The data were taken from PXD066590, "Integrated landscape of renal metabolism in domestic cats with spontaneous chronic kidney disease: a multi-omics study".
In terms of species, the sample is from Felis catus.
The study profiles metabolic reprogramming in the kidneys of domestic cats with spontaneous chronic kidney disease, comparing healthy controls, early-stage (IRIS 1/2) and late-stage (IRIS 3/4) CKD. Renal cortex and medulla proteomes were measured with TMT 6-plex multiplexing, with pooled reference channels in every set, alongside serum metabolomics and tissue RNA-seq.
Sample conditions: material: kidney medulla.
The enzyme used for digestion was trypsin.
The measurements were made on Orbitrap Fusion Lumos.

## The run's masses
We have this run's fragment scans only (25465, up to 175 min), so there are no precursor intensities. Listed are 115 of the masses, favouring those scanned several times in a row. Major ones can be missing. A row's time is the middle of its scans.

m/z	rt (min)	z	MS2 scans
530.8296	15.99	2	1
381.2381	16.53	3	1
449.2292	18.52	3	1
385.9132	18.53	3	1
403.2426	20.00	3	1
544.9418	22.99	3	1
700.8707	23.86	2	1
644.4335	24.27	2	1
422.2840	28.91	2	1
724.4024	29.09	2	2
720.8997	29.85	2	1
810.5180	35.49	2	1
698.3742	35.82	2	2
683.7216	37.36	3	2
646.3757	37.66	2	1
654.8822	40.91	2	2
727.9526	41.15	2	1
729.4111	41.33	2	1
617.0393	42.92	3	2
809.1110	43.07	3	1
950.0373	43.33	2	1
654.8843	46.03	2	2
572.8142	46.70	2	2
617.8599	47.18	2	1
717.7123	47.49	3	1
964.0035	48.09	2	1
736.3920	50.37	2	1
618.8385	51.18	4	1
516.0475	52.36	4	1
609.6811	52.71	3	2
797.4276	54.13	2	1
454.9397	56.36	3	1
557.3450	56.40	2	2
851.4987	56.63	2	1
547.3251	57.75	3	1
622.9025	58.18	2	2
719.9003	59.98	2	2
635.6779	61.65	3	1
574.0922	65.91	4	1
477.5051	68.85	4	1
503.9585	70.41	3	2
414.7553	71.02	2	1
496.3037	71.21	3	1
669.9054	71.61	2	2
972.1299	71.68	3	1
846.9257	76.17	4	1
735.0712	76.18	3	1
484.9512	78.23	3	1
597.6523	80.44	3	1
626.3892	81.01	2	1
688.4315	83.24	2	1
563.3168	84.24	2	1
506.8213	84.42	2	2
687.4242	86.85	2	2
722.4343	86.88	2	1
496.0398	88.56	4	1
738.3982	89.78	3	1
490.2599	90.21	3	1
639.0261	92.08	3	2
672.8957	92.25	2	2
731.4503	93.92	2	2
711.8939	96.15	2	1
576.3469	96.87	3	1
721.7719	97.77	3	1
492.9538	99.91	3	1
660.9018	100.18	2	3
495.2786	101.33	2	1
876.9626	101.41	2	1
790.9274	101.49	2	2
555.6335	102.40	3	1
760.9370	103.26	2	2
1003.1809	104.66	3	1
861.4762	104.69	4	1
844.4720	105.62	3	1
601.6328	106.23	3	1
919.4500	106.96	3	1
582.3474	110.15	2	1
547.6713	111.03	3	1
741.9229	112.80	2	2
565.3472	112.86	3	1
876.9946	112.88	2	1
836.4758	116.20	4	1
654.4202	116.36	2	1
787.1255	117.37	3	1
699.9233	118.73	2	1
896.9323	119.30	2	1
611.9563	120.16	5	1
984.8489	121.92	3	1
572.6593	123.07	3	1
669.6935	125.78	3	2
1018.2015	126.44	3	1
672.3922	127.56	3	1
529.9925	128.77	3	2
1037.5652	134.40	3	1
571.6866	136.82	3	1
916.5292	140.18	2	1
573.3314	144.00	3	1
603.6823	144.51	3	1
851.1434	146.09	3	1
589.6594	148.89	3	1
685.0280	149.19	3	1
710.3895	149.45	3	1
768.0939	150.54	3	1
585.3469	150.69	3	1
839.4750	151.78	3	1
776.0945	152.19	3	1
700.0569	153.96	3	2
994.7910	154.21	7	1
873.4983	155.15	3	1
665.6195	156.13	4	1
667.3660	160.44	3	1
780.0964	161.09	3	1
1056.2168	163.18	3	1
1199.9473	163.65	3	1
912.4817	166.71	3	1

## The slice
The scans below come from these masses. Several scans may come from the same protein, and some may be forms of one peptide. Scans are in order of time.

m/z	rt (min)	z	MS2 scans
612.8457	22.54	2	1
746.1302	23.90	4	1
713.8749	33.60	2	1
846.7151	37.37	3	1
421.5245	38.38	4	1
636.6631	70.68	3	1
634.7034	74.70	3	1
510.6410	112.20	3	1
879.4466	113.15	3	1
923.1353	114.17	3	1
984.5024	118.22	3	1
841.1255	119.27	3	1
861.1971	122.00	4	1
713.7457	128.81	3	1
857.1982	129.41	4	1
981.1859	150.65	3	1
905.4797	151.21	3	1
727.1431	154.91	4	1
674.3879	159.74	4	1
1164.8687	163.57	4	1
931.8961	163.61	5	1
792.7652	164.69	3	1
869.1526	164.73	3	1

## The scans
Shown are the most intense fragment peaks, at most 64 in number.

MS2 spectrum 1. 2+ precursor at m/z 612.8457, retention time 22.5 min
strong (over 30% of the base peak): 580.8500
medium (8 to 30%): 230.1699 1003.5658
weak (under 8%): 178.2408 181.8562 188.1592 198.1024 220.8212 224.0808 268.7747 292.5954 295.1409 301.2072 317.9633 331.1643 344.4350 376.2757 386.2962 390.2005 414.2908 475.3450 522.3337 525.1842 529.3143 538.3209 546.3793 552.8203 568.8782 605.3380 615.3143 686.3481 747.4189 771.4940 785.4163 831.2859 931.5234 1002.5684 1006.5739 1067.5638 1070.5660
Peak labels:
intact tag	230.1699
y1	376.2757
b1	390.2005
y2	475.3450
y3	546.3793
precursor-CH4SO++	580.8500
b4-CH4SO	615.3143
b5-CH4SO	686.3481
y6-CH4SO	771.4940
b6-CH4SO	785.4163
Peptide call: [+229.1629]-C[+57.0215]M[+15.9949]AAAVK[+229.1629]
Reliability: 90%

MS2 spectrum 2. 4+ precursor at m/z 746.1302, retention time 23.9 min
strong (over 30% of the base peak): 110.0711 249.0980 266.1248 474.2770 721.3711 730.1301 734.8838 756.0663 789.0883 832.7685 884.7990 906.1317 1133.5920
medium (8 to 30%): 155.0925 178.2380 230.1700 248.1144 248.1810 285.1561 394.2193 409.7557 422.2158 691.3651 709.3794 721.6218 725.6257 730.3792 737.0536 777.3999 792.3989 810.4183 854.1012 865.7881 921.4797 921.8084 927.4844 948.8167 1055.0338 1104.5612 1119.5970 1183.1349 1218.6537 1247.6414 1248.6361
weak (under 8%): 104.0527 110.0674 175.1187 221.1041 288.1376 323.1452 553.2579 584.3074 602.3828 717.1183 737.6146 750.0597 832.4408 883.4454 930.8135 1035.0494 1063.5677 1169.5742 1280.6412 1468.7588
Peak labels:
immonium M	104.0527
immonium H	110.0711
y1	175.1187
intact tag	230.1700
b2-H2O	248.1144
b2-NH3	249.0980
b2	266.1248
QGV internal	285.1561
GVM internal	288.1376
b3	323.1452
a4	394.2193
y5++	409.7557
b4	422.2158
y6++	474.2770
b5	553.2579
y3-NH3	602.3828
y10++	691.3651
y15+++	709.3794
precursor-CH4SO++++	730.1301
precursor-CH4SO++++ isotope	730.3792
y11++	734.8838
y17+++	777.3999
y12++	792.3989
y18+++	810.4183
y19+++	854.1012
y21+++	906.1317
y22+++	948.8167
y14++	1035.0494
y15++	1063.5677
y8	1119.5970
y9	1218.6537
y19++	1280.6412
y11	1468.7588
Peptide call: HQGVMVGM[+15.9949]GQK[+229.1629]DSYVGDEAQSK[+229.1629]R
Reliability: 90%
Competing matches: HQGVM[+15.9949]VGMGQK[+229.1629]DSYVGDEAQSK[+229.1629]R, probability 10%
Same sequence; the site is what is uncertain.

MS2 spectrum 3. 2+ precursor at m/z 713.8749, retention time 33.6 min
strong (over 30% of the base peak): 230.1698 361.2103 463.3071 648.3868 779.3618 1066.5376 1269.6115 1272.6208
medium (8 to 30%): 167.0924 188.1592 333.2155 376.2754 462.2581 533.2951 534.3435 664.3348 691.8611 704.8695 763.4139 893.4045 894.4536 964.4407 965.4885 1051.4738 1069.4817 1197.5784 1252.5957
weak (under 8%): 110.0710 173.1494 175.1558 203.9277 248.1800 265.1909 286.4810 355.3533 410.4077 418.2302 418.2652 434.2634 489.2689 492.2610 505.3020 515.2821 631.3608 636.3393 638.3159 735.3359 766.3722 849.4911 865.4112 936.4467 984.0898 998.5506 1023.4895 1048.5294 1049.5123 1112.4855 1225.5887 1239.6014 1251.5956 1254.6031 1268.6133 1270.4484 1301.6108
Peak labels:
intact tag	230.1698
a1	333.2155
b1	361.2103
y1	376.2754
a2	434.2634
b2	462.2581
y2	463.3071
a3	505.3020
b3-H2O	515.2821
b3	533.2951
y3	534.3435
y4-NH3	631.3608
a4	636.3393
y4	648.3868
b4	664.3348
precursor-H2O++	704.8695
y5	763.4139
b5	779.3618
a6	865.4112
b6	893.4045
y6	894.4536
a7	936.4467
b7	964.4407
y7	965.4885
y8-H2O	1048.5294
y8-NH3	1049.5123
b8	1051.4738
y8	1066.5376
Peptide call: [+229.1629]-MTAMDNASK[+229.1629]
Reliability: 99%

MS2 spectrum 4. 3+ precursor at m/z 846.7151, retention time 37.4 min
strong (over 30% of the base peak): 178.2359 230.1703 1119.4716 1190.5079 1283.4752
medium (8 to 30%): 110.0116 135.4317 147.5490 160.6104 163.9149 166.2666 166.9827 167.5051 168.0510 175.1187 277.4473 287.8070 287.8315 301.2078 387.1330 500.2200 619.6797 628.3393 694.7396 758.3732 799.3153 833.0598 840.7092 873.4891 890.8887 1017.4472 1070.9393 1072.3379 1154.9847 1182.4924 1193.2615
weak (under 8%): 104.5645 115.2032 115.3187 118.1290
Peak labels:
y1	175.1187
intact tag	230.1703
b1	301.2078
b9++	628.3393
b5	758.3732
precursor-H2O+++	840.7092
y15++	890.8887
b16++	1017.4472
y18++	1070.9393
y19++	1119.4716
y11	1283.4752
Peptide call: [+229.1629]-APC[+57.0215]AELVREPGC[+57.0215]GC[+57.0215]C[+57.0215]SVC[+57.0215]AR
Reliability: 90%

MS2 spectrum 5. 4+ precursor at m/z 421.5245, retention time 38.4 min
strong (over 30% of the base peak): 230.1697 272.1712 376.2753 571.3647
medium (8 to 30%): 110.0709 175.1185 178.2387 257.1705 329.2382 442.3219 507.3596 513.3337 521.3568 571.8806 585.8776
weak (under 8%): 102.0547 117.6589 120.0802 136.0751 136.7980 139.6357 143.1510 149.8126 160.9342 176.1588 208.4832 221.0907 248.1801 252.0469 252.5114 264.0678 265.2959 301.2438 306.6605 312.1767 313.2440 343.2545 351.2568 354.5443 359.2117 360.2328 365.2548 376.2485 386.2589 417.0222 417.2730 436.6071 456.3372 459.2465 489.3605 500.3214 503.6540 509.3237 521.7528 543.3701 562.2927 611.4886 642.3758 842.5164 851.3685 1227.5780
Peak labels:
immonium E	102.0547
immonium H	110.0709
intact tag	230.1697
y2++	257.1705
a1	301.2438
b1	329.2382
y1	376.2753
precursor-H2O++++	417.0222
precursor-H2O++++ isotope	417.2730
b7+++	436.6071
b2	442.3219
y4++	500.3214
y2	513.3337
b5++	521.3568
a3	543.3701
b3	571.3647
b6++	585.8776
y3	642.3758
Peptide call: [+229.1629]-VLELK[+229.1629]EHK[+229.1629]
Reliability: 99%

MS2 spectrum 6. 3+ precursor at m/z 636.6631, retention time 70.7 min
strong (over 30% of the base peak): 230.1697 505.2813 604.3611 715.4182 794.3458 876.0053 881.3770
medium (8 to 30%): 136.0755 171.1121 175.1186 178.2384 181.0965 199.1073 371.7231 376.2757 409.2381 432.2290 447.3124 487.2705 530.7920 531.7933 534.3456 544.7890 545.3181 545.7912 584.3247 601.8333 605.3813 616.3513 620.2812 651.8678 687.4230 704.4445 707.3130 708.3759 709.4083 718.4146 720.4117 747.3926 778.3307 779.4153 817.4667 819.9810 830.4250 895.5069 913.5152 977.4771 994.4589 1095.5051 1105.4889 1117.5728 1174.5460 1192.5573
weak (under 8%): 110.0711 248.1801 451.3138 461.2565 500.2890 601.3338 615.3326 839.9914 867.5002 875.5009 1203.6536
Peak labels:
y1	175.1186
intact tag	230.1697
b3-H2O	487.2705
b3	505.2813
b4-H2O	584.3247
y5	620.2812
a5	687.4230
y6	707.3130
b5	715.4182
y7	794.3458
y8	881.3770
b7-H2O	895.5069
b7	913.5152
y9	994.4589
y10	1095.5051
y11-H2O	1174.5460
y11	1192.5573
Peptide call: [+229.1629]-SSTPLPTISSSAENMR at M+1
Reliability: 99%

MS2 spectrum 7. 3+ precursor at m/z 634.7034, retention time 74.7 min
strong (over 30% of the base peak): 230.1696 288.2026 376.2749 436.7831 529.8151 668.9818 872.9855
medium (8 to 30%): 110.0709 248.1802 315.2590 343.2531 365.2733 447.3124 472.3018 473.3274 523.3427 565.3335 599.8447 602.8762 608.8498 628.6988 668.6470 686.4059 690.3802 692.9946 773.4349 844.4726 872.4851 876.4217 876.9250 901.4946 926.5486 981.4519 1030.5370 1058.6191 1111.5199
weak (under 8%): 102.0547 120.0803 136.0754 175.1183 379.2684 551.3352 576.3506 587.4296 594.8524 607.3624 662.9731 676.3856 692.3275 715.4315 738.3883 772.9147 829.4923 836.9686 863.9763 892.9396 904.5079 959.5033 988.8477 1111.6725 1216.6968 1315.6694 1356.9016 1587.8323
Peak labels:
immonium F	120.0803
immonium Y	136.0754
intact tag	230.1696
y1	376.2749
b3++	379.2684
b4++	436.7831
b5++	472.3018
y2	523.3427
b6++	529.8151
b7++	565.3335
b1	587.4296
b8-H2O++	599.8447
b8++	608.8498
precursor-H2O+++	628.6988
y3	686.4059
b9++	690.3802
y4	773.4349
y5	844.4726
y6	959.5033
y7	1030.5370
b6	1058.6191
b8	1216.6968
y10	1315.6694
Peptide call: [+229.1629]-K[+229.1629]GLDADASYFK[+229.1629]
Reliability: 99%

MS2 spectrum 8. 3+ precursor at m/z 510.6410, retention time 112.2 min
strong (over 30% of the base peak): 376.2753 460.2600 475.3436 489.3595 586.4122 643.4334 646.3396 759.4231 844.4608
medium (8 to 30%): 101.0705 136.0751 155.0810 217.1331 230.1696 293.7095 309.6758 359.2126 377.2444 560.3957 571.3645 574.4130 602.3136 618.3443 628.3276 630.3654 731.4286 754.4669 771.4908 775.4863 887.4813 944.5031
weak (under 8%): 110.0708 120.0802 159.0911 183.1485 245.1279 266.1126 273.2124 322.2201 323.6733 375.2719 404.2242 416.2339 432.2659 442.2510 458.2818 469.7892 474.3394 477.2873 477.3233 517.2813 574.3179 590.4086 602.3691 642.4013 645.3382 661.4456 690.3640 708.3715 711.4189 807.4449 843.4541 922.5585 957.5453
Peak labels:
immonium Q	101.0705
GP internal	155.0810
immonium W	159.0911
intact tag	230.1696
y3++	293.7095
y4++	322.2201
b1	359.2126
y1	376.2753
a2	432.2659
b2-H2O	442.2510
b2	460.2600
y2	489.3595
y3	586.4122
a3	618.3443
b3-H2O	628.3276
y4	643.4334
b3	646.3396
a4	731.4286
y5-NH3	754.4669
b4	759.4231
y5	771.4908
b5	887.4813
b6	944.5031
Peptide call: [+229.1629]-ETWLQGPLK[+229.1629]
Reliability: 99%

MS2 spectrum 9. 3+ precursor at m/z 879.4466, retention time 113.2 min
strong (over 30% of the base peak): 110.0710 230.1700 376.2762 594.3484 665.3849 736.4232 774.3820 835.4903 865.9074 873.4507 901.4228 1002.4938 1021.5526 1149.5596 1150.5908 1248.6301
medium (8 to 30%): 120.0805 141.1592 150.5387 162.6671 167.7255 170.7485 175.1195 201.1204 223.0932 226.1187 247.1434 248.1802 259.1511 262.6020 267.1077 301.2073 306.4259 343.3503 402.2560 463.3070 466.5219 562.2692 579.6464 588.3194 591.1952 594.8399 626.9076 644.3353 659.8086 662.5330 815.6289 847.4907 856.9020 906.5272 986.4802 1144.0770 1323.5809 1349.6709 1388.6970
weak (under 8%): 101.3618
Peak labels:
immonium H	110.0710
immonium F	120.0805
intact tag	230.1700
FV internal	247.1434
HE internal	267.1077
b1	301.2073
y1	376.2762
b2	402.2560
y2	463.3070
b4	588.3194
y3	594.3484
y10++	644.3353
y4	665.3849
y5	736.4232
b6	774.3820
y6	835.4903
b14-H2O++	856.9020
b14++	865.9074
b7	873.4507
b15++	901.4228
y7	906.5272
b17++	986.4802
b8	1002.4938
y8	1021.5526
b9	1149.5596
y9	1150.5908
b10	1248.6301
b11	1349.6709
y11	1388.6970
Peptide call: [+229.1629]-ATGEADVEFVTHEDAVAAMSK[+229.1629]
Reliability: 99%

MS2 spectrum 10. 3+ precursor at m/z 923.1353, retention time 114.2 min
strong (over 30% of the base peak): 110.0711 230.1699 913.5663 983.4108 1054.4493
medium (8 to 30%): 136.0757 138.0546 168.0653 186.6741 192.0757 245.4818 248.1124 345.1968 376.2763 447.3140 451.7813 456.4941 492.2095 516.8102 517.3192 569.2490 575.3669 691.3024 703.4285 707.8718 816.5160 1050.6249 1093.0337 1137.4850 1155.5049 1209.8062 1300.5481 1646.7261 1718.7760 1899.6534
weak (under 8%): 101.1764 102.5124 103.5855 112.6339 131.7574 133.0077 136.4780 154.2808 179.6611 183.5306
Peak labels:
immonium H	110.0711
immonium Y	136.0757
intact tag	230.1699
b1	345.1968
y1	376.2763
y2	447.3140
y3	575.3669
b3	691.3024
y4	703.4285
y5	816.5160
y6	913.5663
b5	983.4108
y7	1050.6249
b6	1054.4493
b7-H2O	1137.4850
b7	1155.5049
b8-H2O	1300.5481
b11	1646.7261
Peptide call: [+229.1629]-DWC[+57.0215]YEATYSQLAHPIQQAK[+229.1629]
Reliability: 99%

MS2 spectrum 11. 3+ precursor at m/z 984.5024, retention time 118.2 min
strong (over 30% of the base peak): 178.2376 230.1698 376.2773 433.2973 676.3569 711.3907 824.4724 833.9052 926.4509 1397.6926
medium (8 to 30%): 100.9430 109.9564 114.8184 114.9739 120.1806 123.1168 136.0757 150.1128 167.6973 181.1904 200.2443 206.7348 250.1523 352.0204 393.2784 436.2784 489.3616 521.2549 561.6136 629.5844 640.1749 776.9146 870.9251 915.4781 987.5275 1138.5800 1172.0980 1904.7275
Peak labels:
immonium Y	136.0757
intact tag	230.1698
y1	376.2773
y2	433.2973
a2	436.2784
b4	676.3569
y4	711.3907
y5	824.4724
b14++	833.9052
b16++	926.4509
y6	987.5275
y19++	1138.5800
Peptide call: [+229.1629]-FSPDGNRFATASADGQIYIYDGK[+229.1629]
Reliability: 90%

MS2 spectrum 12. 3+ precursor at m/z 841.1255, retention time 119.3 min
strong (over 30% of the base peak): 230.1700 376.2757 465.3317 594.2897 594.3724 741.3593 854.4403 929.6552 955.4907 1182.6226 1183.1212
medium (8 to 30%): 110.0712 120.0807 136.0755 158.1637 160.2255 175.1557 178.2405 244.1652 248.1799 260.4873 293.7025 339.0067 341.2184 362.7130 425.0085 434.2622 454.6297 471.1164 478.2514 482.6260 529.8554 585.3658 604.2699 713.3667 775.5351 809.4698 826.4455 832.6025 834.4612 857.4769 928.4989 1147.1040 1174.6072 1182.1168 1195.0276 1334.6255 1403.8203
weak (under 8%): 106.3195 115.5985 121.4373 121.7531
Peak labels:
immonium F	120.0807
immonium Y	136.0755
intact tag	230.1700
y1	376.2757
b2	434.2622
y4++	465.3317
y5++	529.8554
y6-H2O++	585.3658
b3	594.2897
y6++	594.3724
a4	713.3667
b4	741.3593
a5	826.4455
y3	832.6025
y10++	834.4612
b5	854.4403
y4	929.6552
b6	955.4907
b9	1334.6255
y8	1403.8203
Peptide call: [+229.1629]-GFC[+57.0215]FITYTDEEPVK[+229.1629]K[+229.1629]
Reliability: 99%

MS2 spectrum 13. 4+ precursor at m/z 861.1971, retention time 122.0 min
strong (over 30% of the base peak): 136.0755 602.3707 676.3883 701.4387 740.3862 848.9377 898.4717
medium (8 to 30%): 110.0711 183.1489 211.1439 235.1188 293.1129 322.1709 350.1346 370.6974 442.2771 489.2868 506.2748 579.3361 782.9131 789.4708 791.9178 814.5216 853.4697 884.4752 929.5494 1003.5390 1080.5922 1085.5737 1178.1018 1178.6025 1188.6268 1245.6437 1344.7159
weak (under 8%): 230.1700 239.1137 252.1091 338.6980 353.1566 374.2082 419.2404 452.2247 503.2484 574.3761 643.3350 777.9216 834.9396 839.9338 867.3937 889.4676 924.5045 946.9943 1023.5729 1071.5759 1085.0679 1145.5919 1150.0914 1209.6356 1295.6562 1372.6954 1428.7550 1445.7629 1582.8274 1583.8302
Peak labels:
immonium H	110.0711
immonium Y	136.0755
PI-CO internal	183.1489
PI internal	211.1439
intact tag	230.1700
PH internal	235.1188
TH internal	239.1137
HN internal	252.1091
YE internal	293.1129
y5++	322.1709
y6-CH4SO++	338.6980
YEG internal	350.1346
THN internal	353.1566
y6++	370.6974
PIY internal	374.2082
ALPH internal	419.2404
y4-CH4SO	442.2771
VTHN internal	452.2247
b3	489.2868
PIYE internal	503.2484
y4	506.2748
a4	574.3761
y5-CH4SO	579.3361
b4	602.3707
y5	643.3350
y6-CH4SO	676.3883
b5	701.4387
y6	740.3862
b14-H2O++	782.9131
y7-CH4SO	789.4708
b14++	791.9178
b6	814.5216
b15-H2O++	839.9338
b15++	848.9377
y7	853.4697
b16-H2O++	889.4676
b16++	898.4717
y8	924.5045
b7	929.5494
b17++	946.9943
b18++	1003.5390
y9-CH4SO	1023.5729
y10-CH4SO	1080.5922
b19++	1085.0679
b19++ isotope	1085.5737
b21++	1178.1018
b21++ isotope	1178.6025
b10	1188.6268
y11-CH4SO	1209.6356
b11	1245.6437
b12	1344.7159
y12-CH4SO	1372.6954
b13	1445.7629
b14	1582.8274
b14 isotope	1583.8302
Peptide call: [+229.1629]-TTGIVLDSGDGVTHNVPIYEGYALPHAIM[+15.9949]R
Reliability: 99%

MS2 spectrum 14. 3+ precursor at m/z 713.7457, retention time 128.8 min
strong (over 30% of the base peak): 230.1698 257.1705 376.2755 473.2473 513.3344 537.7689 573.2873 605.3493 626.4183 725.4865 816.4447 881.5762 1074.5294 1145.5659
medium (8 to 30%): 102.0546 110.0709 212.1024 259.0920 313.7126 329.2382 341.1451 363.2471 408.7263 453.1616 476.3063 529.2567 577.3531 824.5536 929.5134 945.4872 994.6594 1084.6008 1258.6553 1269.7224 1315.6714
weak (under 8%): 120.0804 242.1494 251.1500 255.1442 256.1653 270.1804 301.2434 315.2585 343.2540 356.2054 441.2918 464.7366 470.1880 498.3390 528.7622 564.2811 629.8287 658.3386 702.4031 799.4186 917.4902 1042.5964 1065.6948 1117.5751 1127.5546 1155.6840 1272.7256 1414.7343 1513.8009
Peak labels:
immonium E	102.0546
immonium H	110.0709
immonium F	120.0804
PN internal	212.1024
intact tag	230.1698
ALG internal	242.1494
LH internal	251.1500
GVV internal	256.1653
y2++	257.1705
EE internal	259.0920
LGV internal	270.1804
a1	301.2434
y3++	313.7126
b1	329.2382
EPN internal	341.1451
y4++	363.2471
y1	376.2755
y6++	441.2918
EPNE internal	470.1880
b2	476.3063
y2	513.3344
a3	577.3531
b3	605.3493
y3	626.4183
b4	702.4031
y4	725.4865
b5-NH3	799.4186
b5	816.4447
y5	824.5536
y6	881.5762
a6	917.4902
b6	945.4872
y7	994.6594
y8	1065.6948
b7	1074.5294
a8	1117.5751
b8-H2O	1127.5546
b8	1145.5659
b9	1258.6553
b10	1315.6714
b11	1414.7343
b12	1513.8009
Peptide call: [+229.1629]-VFEPNEEALGVVLHK[+229.1629]
Reliability: 99%

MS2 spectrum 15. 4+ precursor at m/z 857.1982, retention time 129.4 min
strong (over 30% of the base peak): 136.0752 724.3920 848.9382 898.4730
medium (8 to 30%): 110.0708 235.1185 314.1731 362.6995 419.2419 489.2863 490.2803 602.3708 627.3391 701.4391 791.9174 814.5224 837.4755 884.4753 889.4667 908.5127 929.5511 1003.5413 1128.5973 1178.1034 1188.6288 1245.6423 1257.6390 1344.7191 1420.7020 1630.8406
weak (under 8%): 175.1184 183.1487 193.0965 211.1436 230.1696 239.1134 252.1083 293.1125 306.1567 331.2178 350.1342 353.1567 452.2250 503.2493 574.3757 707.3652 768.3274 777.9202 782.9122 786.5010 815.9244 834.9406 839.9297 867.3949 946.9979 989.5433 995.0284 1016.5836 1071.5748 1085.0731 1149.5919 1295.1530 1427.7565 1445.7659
Compared with scan 13, the neutral mass is about 16.00 Da lighter. Recurring here: that scan's b13, b14++, b15++, b16++, b17++, b18++, b19++ and b21++. Moved by the same mass, divided by the ion's charge: that scan's y4 to 490.2803, y5 to 627.3391, y5++ to 314.1731, y6 to 724.3920, y6++ to 362.6995.
Peak labels:
immonium H	110.0708
immonium Y	136.0752
y1	175.1184
PI-CO internal	183.1487
PI internal	211.1436
intact tag	230.1696
PH internal	235.1185
TH internal	239.1134
HN internal	252.1083
YE internal	293.1125
y2	306.1567
y5++	314.1731
b1	331.2178
YEG internal	350.1342
THN internal	353.1567
y6++	362.6995
y3	419.2419
VTHN internal	452.2250
b3	489.2863
y4	490.2803
PIYE internal	503.2493
a4	574.3757
b4	602.3708
y5	627.3391
b5	701.4391
y6-NH3	707.3652
y6	724.3920
b14-H2O++	782.9122
b14++	791.9174
b6	814.5224
y14++	815.9244
y7	837.4755
b15-H2O++	839.9297
b15++	848.9382
b16-H2O++	889.4667
b16++	898.4730
y8	908.5127
b7	929.5511
b17++	946.9979
b18-NH3++	995.0284
b18++	1003.5413
b8	1016.5836
y9	1071.5748
b19++	1085.0731
y10	1128.5973
b20++	1149.5919
b21++	1178.1034
b10	1188.6288
b11	1245.6423
y11	1257.6390
b23++	1295.1530
b12	1344.7191
y12	1420.7020
b13-H2O	1427.7565
b13	1445.7659
y14	1630.8406
Peptide call: [+229.1629]-TTGIVLDSGDGVTHNVPIYEGYALPHAIMR
Reliability: 99%

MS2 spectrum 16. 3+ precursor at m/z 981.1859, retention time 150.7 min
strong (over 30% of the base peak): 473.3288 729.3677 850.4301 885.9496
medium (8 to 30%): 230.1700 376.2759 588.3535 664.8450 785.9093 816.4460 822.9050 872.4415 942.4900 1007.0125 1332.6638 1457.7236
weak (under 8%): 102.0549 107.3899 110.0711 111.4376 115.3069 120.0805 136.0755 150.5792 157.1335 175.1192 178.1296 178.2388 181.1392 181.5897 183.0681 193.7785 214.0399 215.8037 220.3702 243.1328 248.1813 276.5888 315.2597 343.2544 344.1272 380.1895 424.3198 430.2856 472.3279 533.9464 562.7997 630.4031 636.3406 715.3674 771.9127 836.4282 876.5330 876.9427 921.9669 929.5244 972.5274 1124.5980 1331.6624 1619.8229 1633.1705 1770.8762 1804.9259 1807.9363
Peak labels:
immonium E	102.0549
immonium F	120.0805
immonium Y	136.0755
intact tag	230.1700
EI internal	243.1328
a1	315.2597
b1	343.2544
PMD internal	344.1272
y1	376.2759
y2	473.3288
b7++	562.7997
y3	588.3535
b8++	636.3406
b9++	664.8450
b10++	729.3677
b11++	785.9093
y5	816.4460
b12++	850.4301
b13-H2O++	876.9427
b13++	885.9496
y6	929.5244
b14++	942.4900
b15++	1007.0125
b7	1124.5980
b10	1457.7236
b13	1770.8762
Peptide call: [+229.1629]-IREYFGEFGEIEAIELPMDPK[+229.1629]
Reliability: 99%

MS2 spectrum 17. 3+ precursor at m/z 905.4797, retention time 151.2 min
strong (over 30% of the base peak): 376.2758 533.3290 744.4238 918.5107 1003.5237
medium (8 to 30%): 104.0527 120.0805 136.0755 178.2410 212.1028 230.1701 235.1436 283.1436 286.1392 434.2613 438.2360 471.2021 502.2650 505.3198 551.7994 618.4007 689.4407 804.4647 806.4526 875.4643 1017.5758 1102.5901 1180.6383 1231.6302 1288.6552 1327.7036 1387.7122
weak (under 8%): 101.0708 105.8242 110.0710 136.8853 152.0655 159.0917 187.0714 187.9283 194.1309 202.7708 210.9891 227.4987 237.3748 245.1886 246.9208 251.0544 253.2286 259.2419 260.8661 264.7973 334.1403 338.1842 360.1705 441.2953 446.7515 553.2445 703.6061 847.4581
Peak labels:
immonium Q	101.0708
immonium M	104.0527
immonium F	120.0805
immonium Y	136.0755
EG internal	187.0714
PN internal	212.1028
intact tag	230.1701
VEG internal	286.1392
y1	376.2758
b2	434.2613
PNMQ internal	471.2021
y2	505.3198
b3	533.3290
y3	618.4007
y4	689.4407
b5	744.4238
y5	804.4647
y13-H2O++	847.4581
b6	875.4643
y6	918.5107
b7	1003.5237
y7	1017.5758
b8	1102.5901
y8	1180.6383
b9	1231.6302
b10	1288.6552
y9	1327.7036
b11	1387.7122
Peptide call: [+229.1629]-GFVPNMQVEGVFYVNDALEK[+229.1629]
Reliability: 99%

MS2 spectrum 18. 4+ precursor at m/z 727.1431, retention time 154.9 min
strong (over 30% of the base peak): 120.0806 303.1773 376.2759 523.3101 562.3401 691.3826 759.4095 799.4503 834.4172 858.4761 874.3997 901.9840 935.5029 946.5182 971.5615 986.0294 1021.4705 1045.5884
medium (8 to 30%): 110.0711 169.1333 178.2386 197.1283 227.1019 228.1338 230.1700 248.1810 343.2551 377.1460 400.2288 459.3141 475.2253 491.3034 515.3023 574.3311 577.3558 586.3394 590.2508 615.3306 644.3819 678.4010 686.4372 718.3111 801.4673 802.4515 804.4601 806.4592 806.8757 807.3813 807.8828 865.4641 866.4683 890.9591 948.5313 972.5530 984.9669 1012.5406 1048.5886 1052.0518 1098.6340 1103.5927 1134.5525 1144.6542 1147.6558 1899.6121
Peak labels:
immonium H	110.0711
immonium F	120.0806
intact tag	230.1700
y1	376.2759
y2	491.3034
y3	562.3401
b3	577.3558
b4	678.4010
y4	691.3826
y5	804.4601
b5	806.4592
b13++	866.4683
b14++	901.9840
b6	935.5029
b16++	986.0294
b7	1048.5886
y8	1103.5927
b8	1147.6558
Peptide call: [+229.1629]-VFTTQELVQAFTHAPAMLEADK[+229.1629]
Reliability: 99%
Apparently also in the isolation window: [+229.1629]-NVDGIAFVIFGVQDGDQR (3+, m/z 727.05): y2 303.1773, y4 475.2253, y5 590.2508, b4 615.3306, y6 718.3111, b6 799.4503, y8 874.3997, b7 946.5182, y9 1021.4705, b8 1045.5884, y10 1134.5525

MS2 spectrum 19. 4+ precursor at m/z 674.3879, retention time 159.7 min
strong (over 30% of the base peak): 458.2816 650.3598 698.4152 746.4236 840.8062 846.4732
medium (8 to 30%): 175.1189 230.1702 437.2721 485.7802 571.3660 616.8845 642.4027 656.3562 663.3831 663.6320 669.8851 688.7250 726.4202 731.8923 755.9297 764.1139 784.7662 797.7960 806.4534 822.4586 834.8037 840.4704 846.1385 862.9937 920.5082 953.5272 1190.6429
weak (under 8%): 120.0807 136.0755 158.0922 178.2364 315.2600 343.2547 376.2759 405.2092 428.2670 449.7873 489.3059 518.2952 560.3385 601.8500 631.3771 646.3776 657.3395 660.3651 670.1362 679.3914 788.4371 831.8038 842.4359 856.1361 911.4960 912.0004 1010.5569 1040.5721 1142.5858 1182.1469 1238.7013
Peak labels:
immonium Y	136.0755
y1-NH3	158.0922
y1	175.1189
intact tag	230.1702
a1	315.2600
b1	343.2547
y3	405.2092
b6++	428.2670
b2	458.2816
b7++	485.7802
MK[+229.1629] internal	489.3059
y4	518.2952
y7++	560.3385
b3	571.3660
y8++	616.8845
y5	631.3771
b4	642.4027
b10++	650.3598
precursor-H2O++++	669.8851
precursor-NH3++++	670.1362
b14+++	688.7250
y9++	698.4152
b15+++	726.4202
b11++	731.8923
y17+++	746.4236
y10++	755.9297
b16+++	764.1139
y18+++	784.7662
b12++	788.4371
b17+++	797.7960
y11++	806.4534
b18+++	840.8062
y12++	862.9937
y13-H2O++	911.4960
y13-NH3++	912.0004
y13++	920.5082
b7-NH3	953.5272
Peptide call: [+229.1629]-LDLAGRDLTDYLMK[+229.1629]ILTER
Reliability: 99%

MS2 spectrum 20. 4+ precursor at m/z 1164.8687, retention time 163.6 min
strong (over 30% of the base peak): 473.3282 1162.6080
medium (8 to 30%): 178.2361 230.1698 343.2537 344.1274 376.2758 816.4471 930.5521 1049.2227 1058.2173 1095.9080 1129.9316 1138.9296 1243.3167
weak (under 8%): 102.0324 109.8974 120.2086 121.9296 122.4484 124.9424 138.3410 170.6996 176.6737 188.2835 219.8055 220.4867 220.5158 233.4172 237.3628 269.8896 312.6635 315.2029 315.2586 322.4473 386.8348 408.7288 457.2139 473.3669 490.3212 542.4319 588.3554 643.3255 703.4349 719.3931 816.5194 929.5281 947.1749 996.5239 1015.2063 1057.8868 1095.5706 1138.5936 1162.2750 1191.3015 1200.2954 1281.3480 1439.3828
Peak labels:
intact tag	230.1698
a1	315.2586
b1	343.2537
PMD internal	344.1274
y1	376.2758
y5++	408.7288
LPMD internal	457.2139
y2	473.3282
b2	490.3212
y3	588.3554
b5	703.4349
y4	719.3931
y5	816.4471
b6	816.5194
y6	929.5281
b7	930.5521
b24+++	1057.8868
b24+++ isotope	1058.2173
b25+++	1095.5706
b25+++ isotope	1095.9080
b26+++	1138.5936
b26+++ isotope	1138.9296
b27+++	1162.2750
b27+++ isotope	1162.6080
Peptide call: [+229.1629]-IFVGGLNPEATEEK[+229.1629]IREYFGEFGEIEAIELPMDPK[+229.1629] at M+1
Reliability: 90%

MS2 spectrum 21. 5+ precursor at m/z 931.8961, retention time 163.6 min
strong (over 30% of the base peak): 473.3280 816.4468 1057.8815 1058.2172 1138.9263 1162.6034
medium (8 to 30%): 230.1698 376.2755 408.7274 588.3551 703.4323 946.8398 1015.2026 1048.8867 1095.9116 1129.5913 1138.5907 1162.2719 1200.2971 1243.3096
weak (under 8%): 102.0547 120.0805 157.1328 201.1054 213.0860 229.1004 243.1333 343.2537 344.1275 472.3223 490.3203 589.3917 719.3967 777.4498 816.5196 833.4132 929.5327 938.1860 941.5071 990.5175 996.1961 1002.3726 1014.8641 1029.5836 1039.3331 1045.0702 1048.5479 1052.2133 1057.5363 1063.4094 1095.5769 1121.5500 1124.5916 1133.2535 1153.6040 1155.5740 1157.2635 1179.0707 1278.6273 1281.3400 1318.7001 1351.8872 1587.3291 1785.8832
Against scan 16, the neutral mass is about 1713.91 Da heavier. Recurring here: scan 16's b1, y1, y2, y3, y5 and y6.
Peak labels:
immonium E	102.0547
immonium F	120.0805
PM-CO internal	201.1054
DP internal	213.0860
PM internal	229.1004
intact tag	230.1698
EI internal	243.1333
b1	343.2537
PMD internal	344.1275
y1	376.2755
y5++	408.7274
y2	473.3280
b2	490.3203
y3	588.3551
b3	589.3917
b5	703.4323
y4	719.3967
y5	816.4468
b6	816.5196
y6	929.5327
b21+++	946.8398
b23+++	1014.8641
b23+++ isotope	1015.2026
b24+++	1057.8815
b24+++ isotope	1058.2172
b25+++	1095.5769
b25+++ isotope	1095.9116
b26+++	1138.5907
b27+++	1162.2719
b27+++ isotope	1162.6034
Peptide call: [+229.1629]-IFVGGLNPEATEEK[+229.1629]IREYFGEFGEIEAIELPMDPK[+229.1629]
Reliability: 99%

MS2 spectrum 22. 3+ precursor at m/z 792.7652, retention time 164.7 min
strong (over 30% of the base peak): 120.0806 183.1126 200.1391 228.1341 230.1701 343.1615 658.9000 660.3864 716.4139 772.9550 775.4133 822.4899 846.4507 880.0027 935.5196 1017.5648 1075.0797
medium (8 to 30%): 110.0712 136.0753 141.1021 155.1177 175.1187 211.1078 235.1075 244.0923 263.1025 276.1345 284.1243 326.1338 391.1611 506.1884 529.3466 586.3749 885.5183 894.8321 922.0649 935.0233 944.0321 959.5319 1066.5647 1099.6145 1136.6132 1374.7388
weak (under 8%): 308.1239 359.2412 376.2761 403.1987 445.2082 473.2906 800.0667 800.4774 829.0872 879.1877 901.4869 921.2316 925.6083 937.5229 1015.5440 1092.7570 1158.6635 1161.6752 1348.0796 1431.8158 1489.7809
Peak labels:
immonium F	120.0806
y1	175.1187
a2	200.1391
b2-NH3	211.1078
b2	228.1341
intact tag	230.1701
DF-CO internal	235.1075
QD internal	244.0923
DF internal	263.1025
FQ internal	276.1345
b3-NH3	326.1338
b3	343.1615
y3	359.2412
DFQ internal	391.1611
DK[+229.1629] internal	473.2906
DFQD internal	506.1884
y5	529.3466
LDK[+229.1629] internal	586.3749
y10++	658.9000
y6	660.3864
y11++	716.4139
y12++	772.9550
y7	775.4133
y13++	822.4899
y8	846.4507
y14++	880.0027
y15-H2O++	935.0233
y15-NH3++	935.5196
y15++	944.0321
y9	959.5319
y16++	1017.5648
y17-NH3++	1066.5647
y17++	1075.0797
y11	1431.8158
Peptide call: NLDFQDVLDK[+229.1629]LADMGIAIR
Reliability: 99%

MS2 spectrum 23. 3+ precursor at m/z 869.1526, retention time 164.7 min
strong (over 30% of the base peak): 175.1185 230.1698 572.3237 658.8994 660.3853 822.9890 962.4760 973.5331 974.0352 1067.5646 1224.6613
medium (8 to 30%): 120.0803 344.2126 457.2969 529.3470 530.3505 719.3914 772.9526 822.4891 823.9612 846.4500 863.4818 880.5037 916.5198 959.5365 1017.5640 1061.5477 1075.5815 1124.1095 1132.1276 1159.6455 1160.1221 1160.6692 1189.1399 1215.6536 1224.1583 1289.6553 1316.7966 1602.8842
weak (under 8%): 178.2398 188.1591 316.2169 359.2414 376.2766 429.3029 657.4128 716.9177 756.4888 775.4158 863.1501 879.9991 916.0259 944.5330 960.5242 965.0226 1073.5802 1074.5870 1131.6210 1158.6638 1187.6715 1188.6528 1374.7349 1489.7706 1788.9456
Against scan 22, this peptide measures about 229.16 Da heavier. Shared peaks include that scan's y7, y8, y9, y10++, y12++, y13++, y14++ and y16++. Moved by the same mass: scan 22's b2 to 457.2969, b3 to 572.3237.
Peak labels:
immonium F	120.0803
y1	175.1185
intact tag	230.1698
a1	316.2169
b1	344.2126
y3	359.2414
a2	429.3029
b2	457.2969
y5	529.3470
b3	572.3237
DK[+229.1629]LA internal	657.4128
y10++	658.8994
y6	660.3853
b4	719.3914
y12++	772.9526
y7	775.4158
y13++	822.4891
y13++ isotope	822.9890
b10++	823.9612
y8	846.4500
precursor-H2O+++	863.1501
precursor-NH3+++	863.4818
y14++	879.9991
b11++	880.5037
b12++	916.0259
b12++ isotope	916.5198
y9	959.5365
b6	962.4760
b13-NH3++	965.0226
b13++	973.5331
b13++ isotope	974.0352
y16++	1017.5640
b7	1061.5477
b15++	1067.5646
b16++	1124.1095
y18++	1131.6210
y18++ isotope	1132.1276
b9	1289.6553
y10	1316.7966
Peptide call: [+229.1629]-NLDFQDVLDK[+229.1629]LADMGIAIR
Reliability: 99%

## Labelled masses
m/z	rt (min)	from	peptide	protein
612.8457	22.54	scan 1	[+229.1629]-C[+57.0215]M[+15.9949]AAAVK[+229.1629]	OXSM
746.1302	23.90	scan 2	HQGVMVGM[+15.9949]GQK[+229.1629]DSYVGDEAQSK[+229.1629]R (site uncertain)	ACTB
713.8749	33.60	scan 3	[+229.1629]-MTAMDNASK[+229.1629]	ATP5F1C
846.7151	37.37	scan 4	[+229.1629]-APC[+57.0215]AELVREPGC[+57.0215]GC[+57.0215]C[+57.0215]SVC[+57.0215]AR	FRZB
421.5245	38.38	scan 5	[+229.1629]-VLELK[+229.1629]EHK[+229.1629]	HNRNPDL
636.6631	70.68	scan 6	[+229.1629]-SSTPLPTISSSAENMR at M+1	TMPO
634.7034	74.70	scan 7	[+229.1629]-K[+229.1629]GLDADASYFK[+229.1629]	DHRS7
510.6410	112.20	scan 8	[+229.1629]-ETWLQGPLK[+229.1629]	GSTP1
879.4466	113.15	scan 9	[+229.1629]-ATGEADVEFVTHEDAVAAMSK[+229.1629]	HNRNPH3
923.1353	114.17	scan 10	[+229.1629]-DWC[+57.0215]YEATYSQLAHPIQQAK[+229.1629]	TIMM44
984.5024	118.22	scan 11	[+229.1629]-FSPDGNRFATASADGQIYIYDGK[+229.1629]	WDR1
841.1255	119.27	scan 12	[+229.1629]-GFC[+57.0215]FITYTDEEPVK[+229.1629]K[+229.1629]	HNRNPDL
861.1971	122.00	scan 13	[+229.1629]-TTGIVLDSGDGVTHNVPIYEGYALPHAIM[+15.9949]R	a variant or close relative of ACTB
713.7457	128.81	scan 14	[+229.1629]-VFEPNEEALGVVLHK[+229.1629]	TIMM44
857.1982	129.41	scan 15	[+229.1629]-TTGIVLDSGDGVTHNVPIYEGYALPHAIMR	a variant or close relative of ACTB
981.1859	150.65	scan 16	[+229.1629]-IREYFGEFGEIEAIELPMDPK[+229.1629]	Heterogeneous nuclear ribonucleoprotein A/B (Q9XSY6)
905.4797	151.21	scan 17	[+229.1629]-GFVPNMQVEGVFYVNDALEK[+229.1629]	RTCB
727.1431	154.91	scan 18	[+229.1629]-VFTTQELVQAFTHAPAMLEADK[+229.1629]	AHSA1
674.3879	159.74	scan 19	[+229.1629]-LDLAGRDLTDYLMK[+229.1629]ILTER	ACTB
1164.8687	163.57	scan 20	[+229.1629]-IFVGGLNPEATEEK[+229.1629]IREYFGEFGEIEAIELPMDPK[+229.1629] at M+1	Heterogeneous nuclear ribonucleoprotein A/B (Q9XSY6)
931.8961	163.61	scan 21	[+229.1629]-IFVGGLNPEATEEK[+229.1629]IREYFGEFGEIEAIELPMDPK[+229.1629]	Heterogeneous nuclear ribonucleoprotein A/B (Q9XSY6)
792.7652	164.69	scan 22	NLDFQDVLDK[+229.1629]LADMGIAIR	RTCB
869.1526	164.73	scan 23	[+229.1629]-NLDFQDVLDK[+229.1629]LADMGIAIR	RTCB

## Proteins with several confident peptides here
- Scans 2, 13, 15 and 19: 3 peptides of Actin, cytoplasmic 1 (ACTB, A0ABI7WIJ4) or of its close relatives.
- Scans 5 and 12: 2 peptides of RRM domain-containing protein (HNRNPDL, A0ABI7Z3V7). These scans cover residues 205-212 and 275-289 of its 420 residues.
- Scans 10 and 14: 2 peptides of Mitochondrial import inner membrane translocase subunit TIM44 (TIMM44, A0ABI8AM27). These scans cover residues 225-239 and 378-396 of its 489 residues.
- Scans 16, 20 and 21: 2 peptides of Heterogeneous nuclear ribonucleoprotein A/B (Q9XSY6). These scans cover residues 150-184 of its 279 residues.
- Scans 17, 22 and 23: 2 peptides of RNA-splicing ligase RtcB homolog (RTCB, A0ABI7ZBM5). These scans cover residues 25-44 and 442-460 of its 505 residues.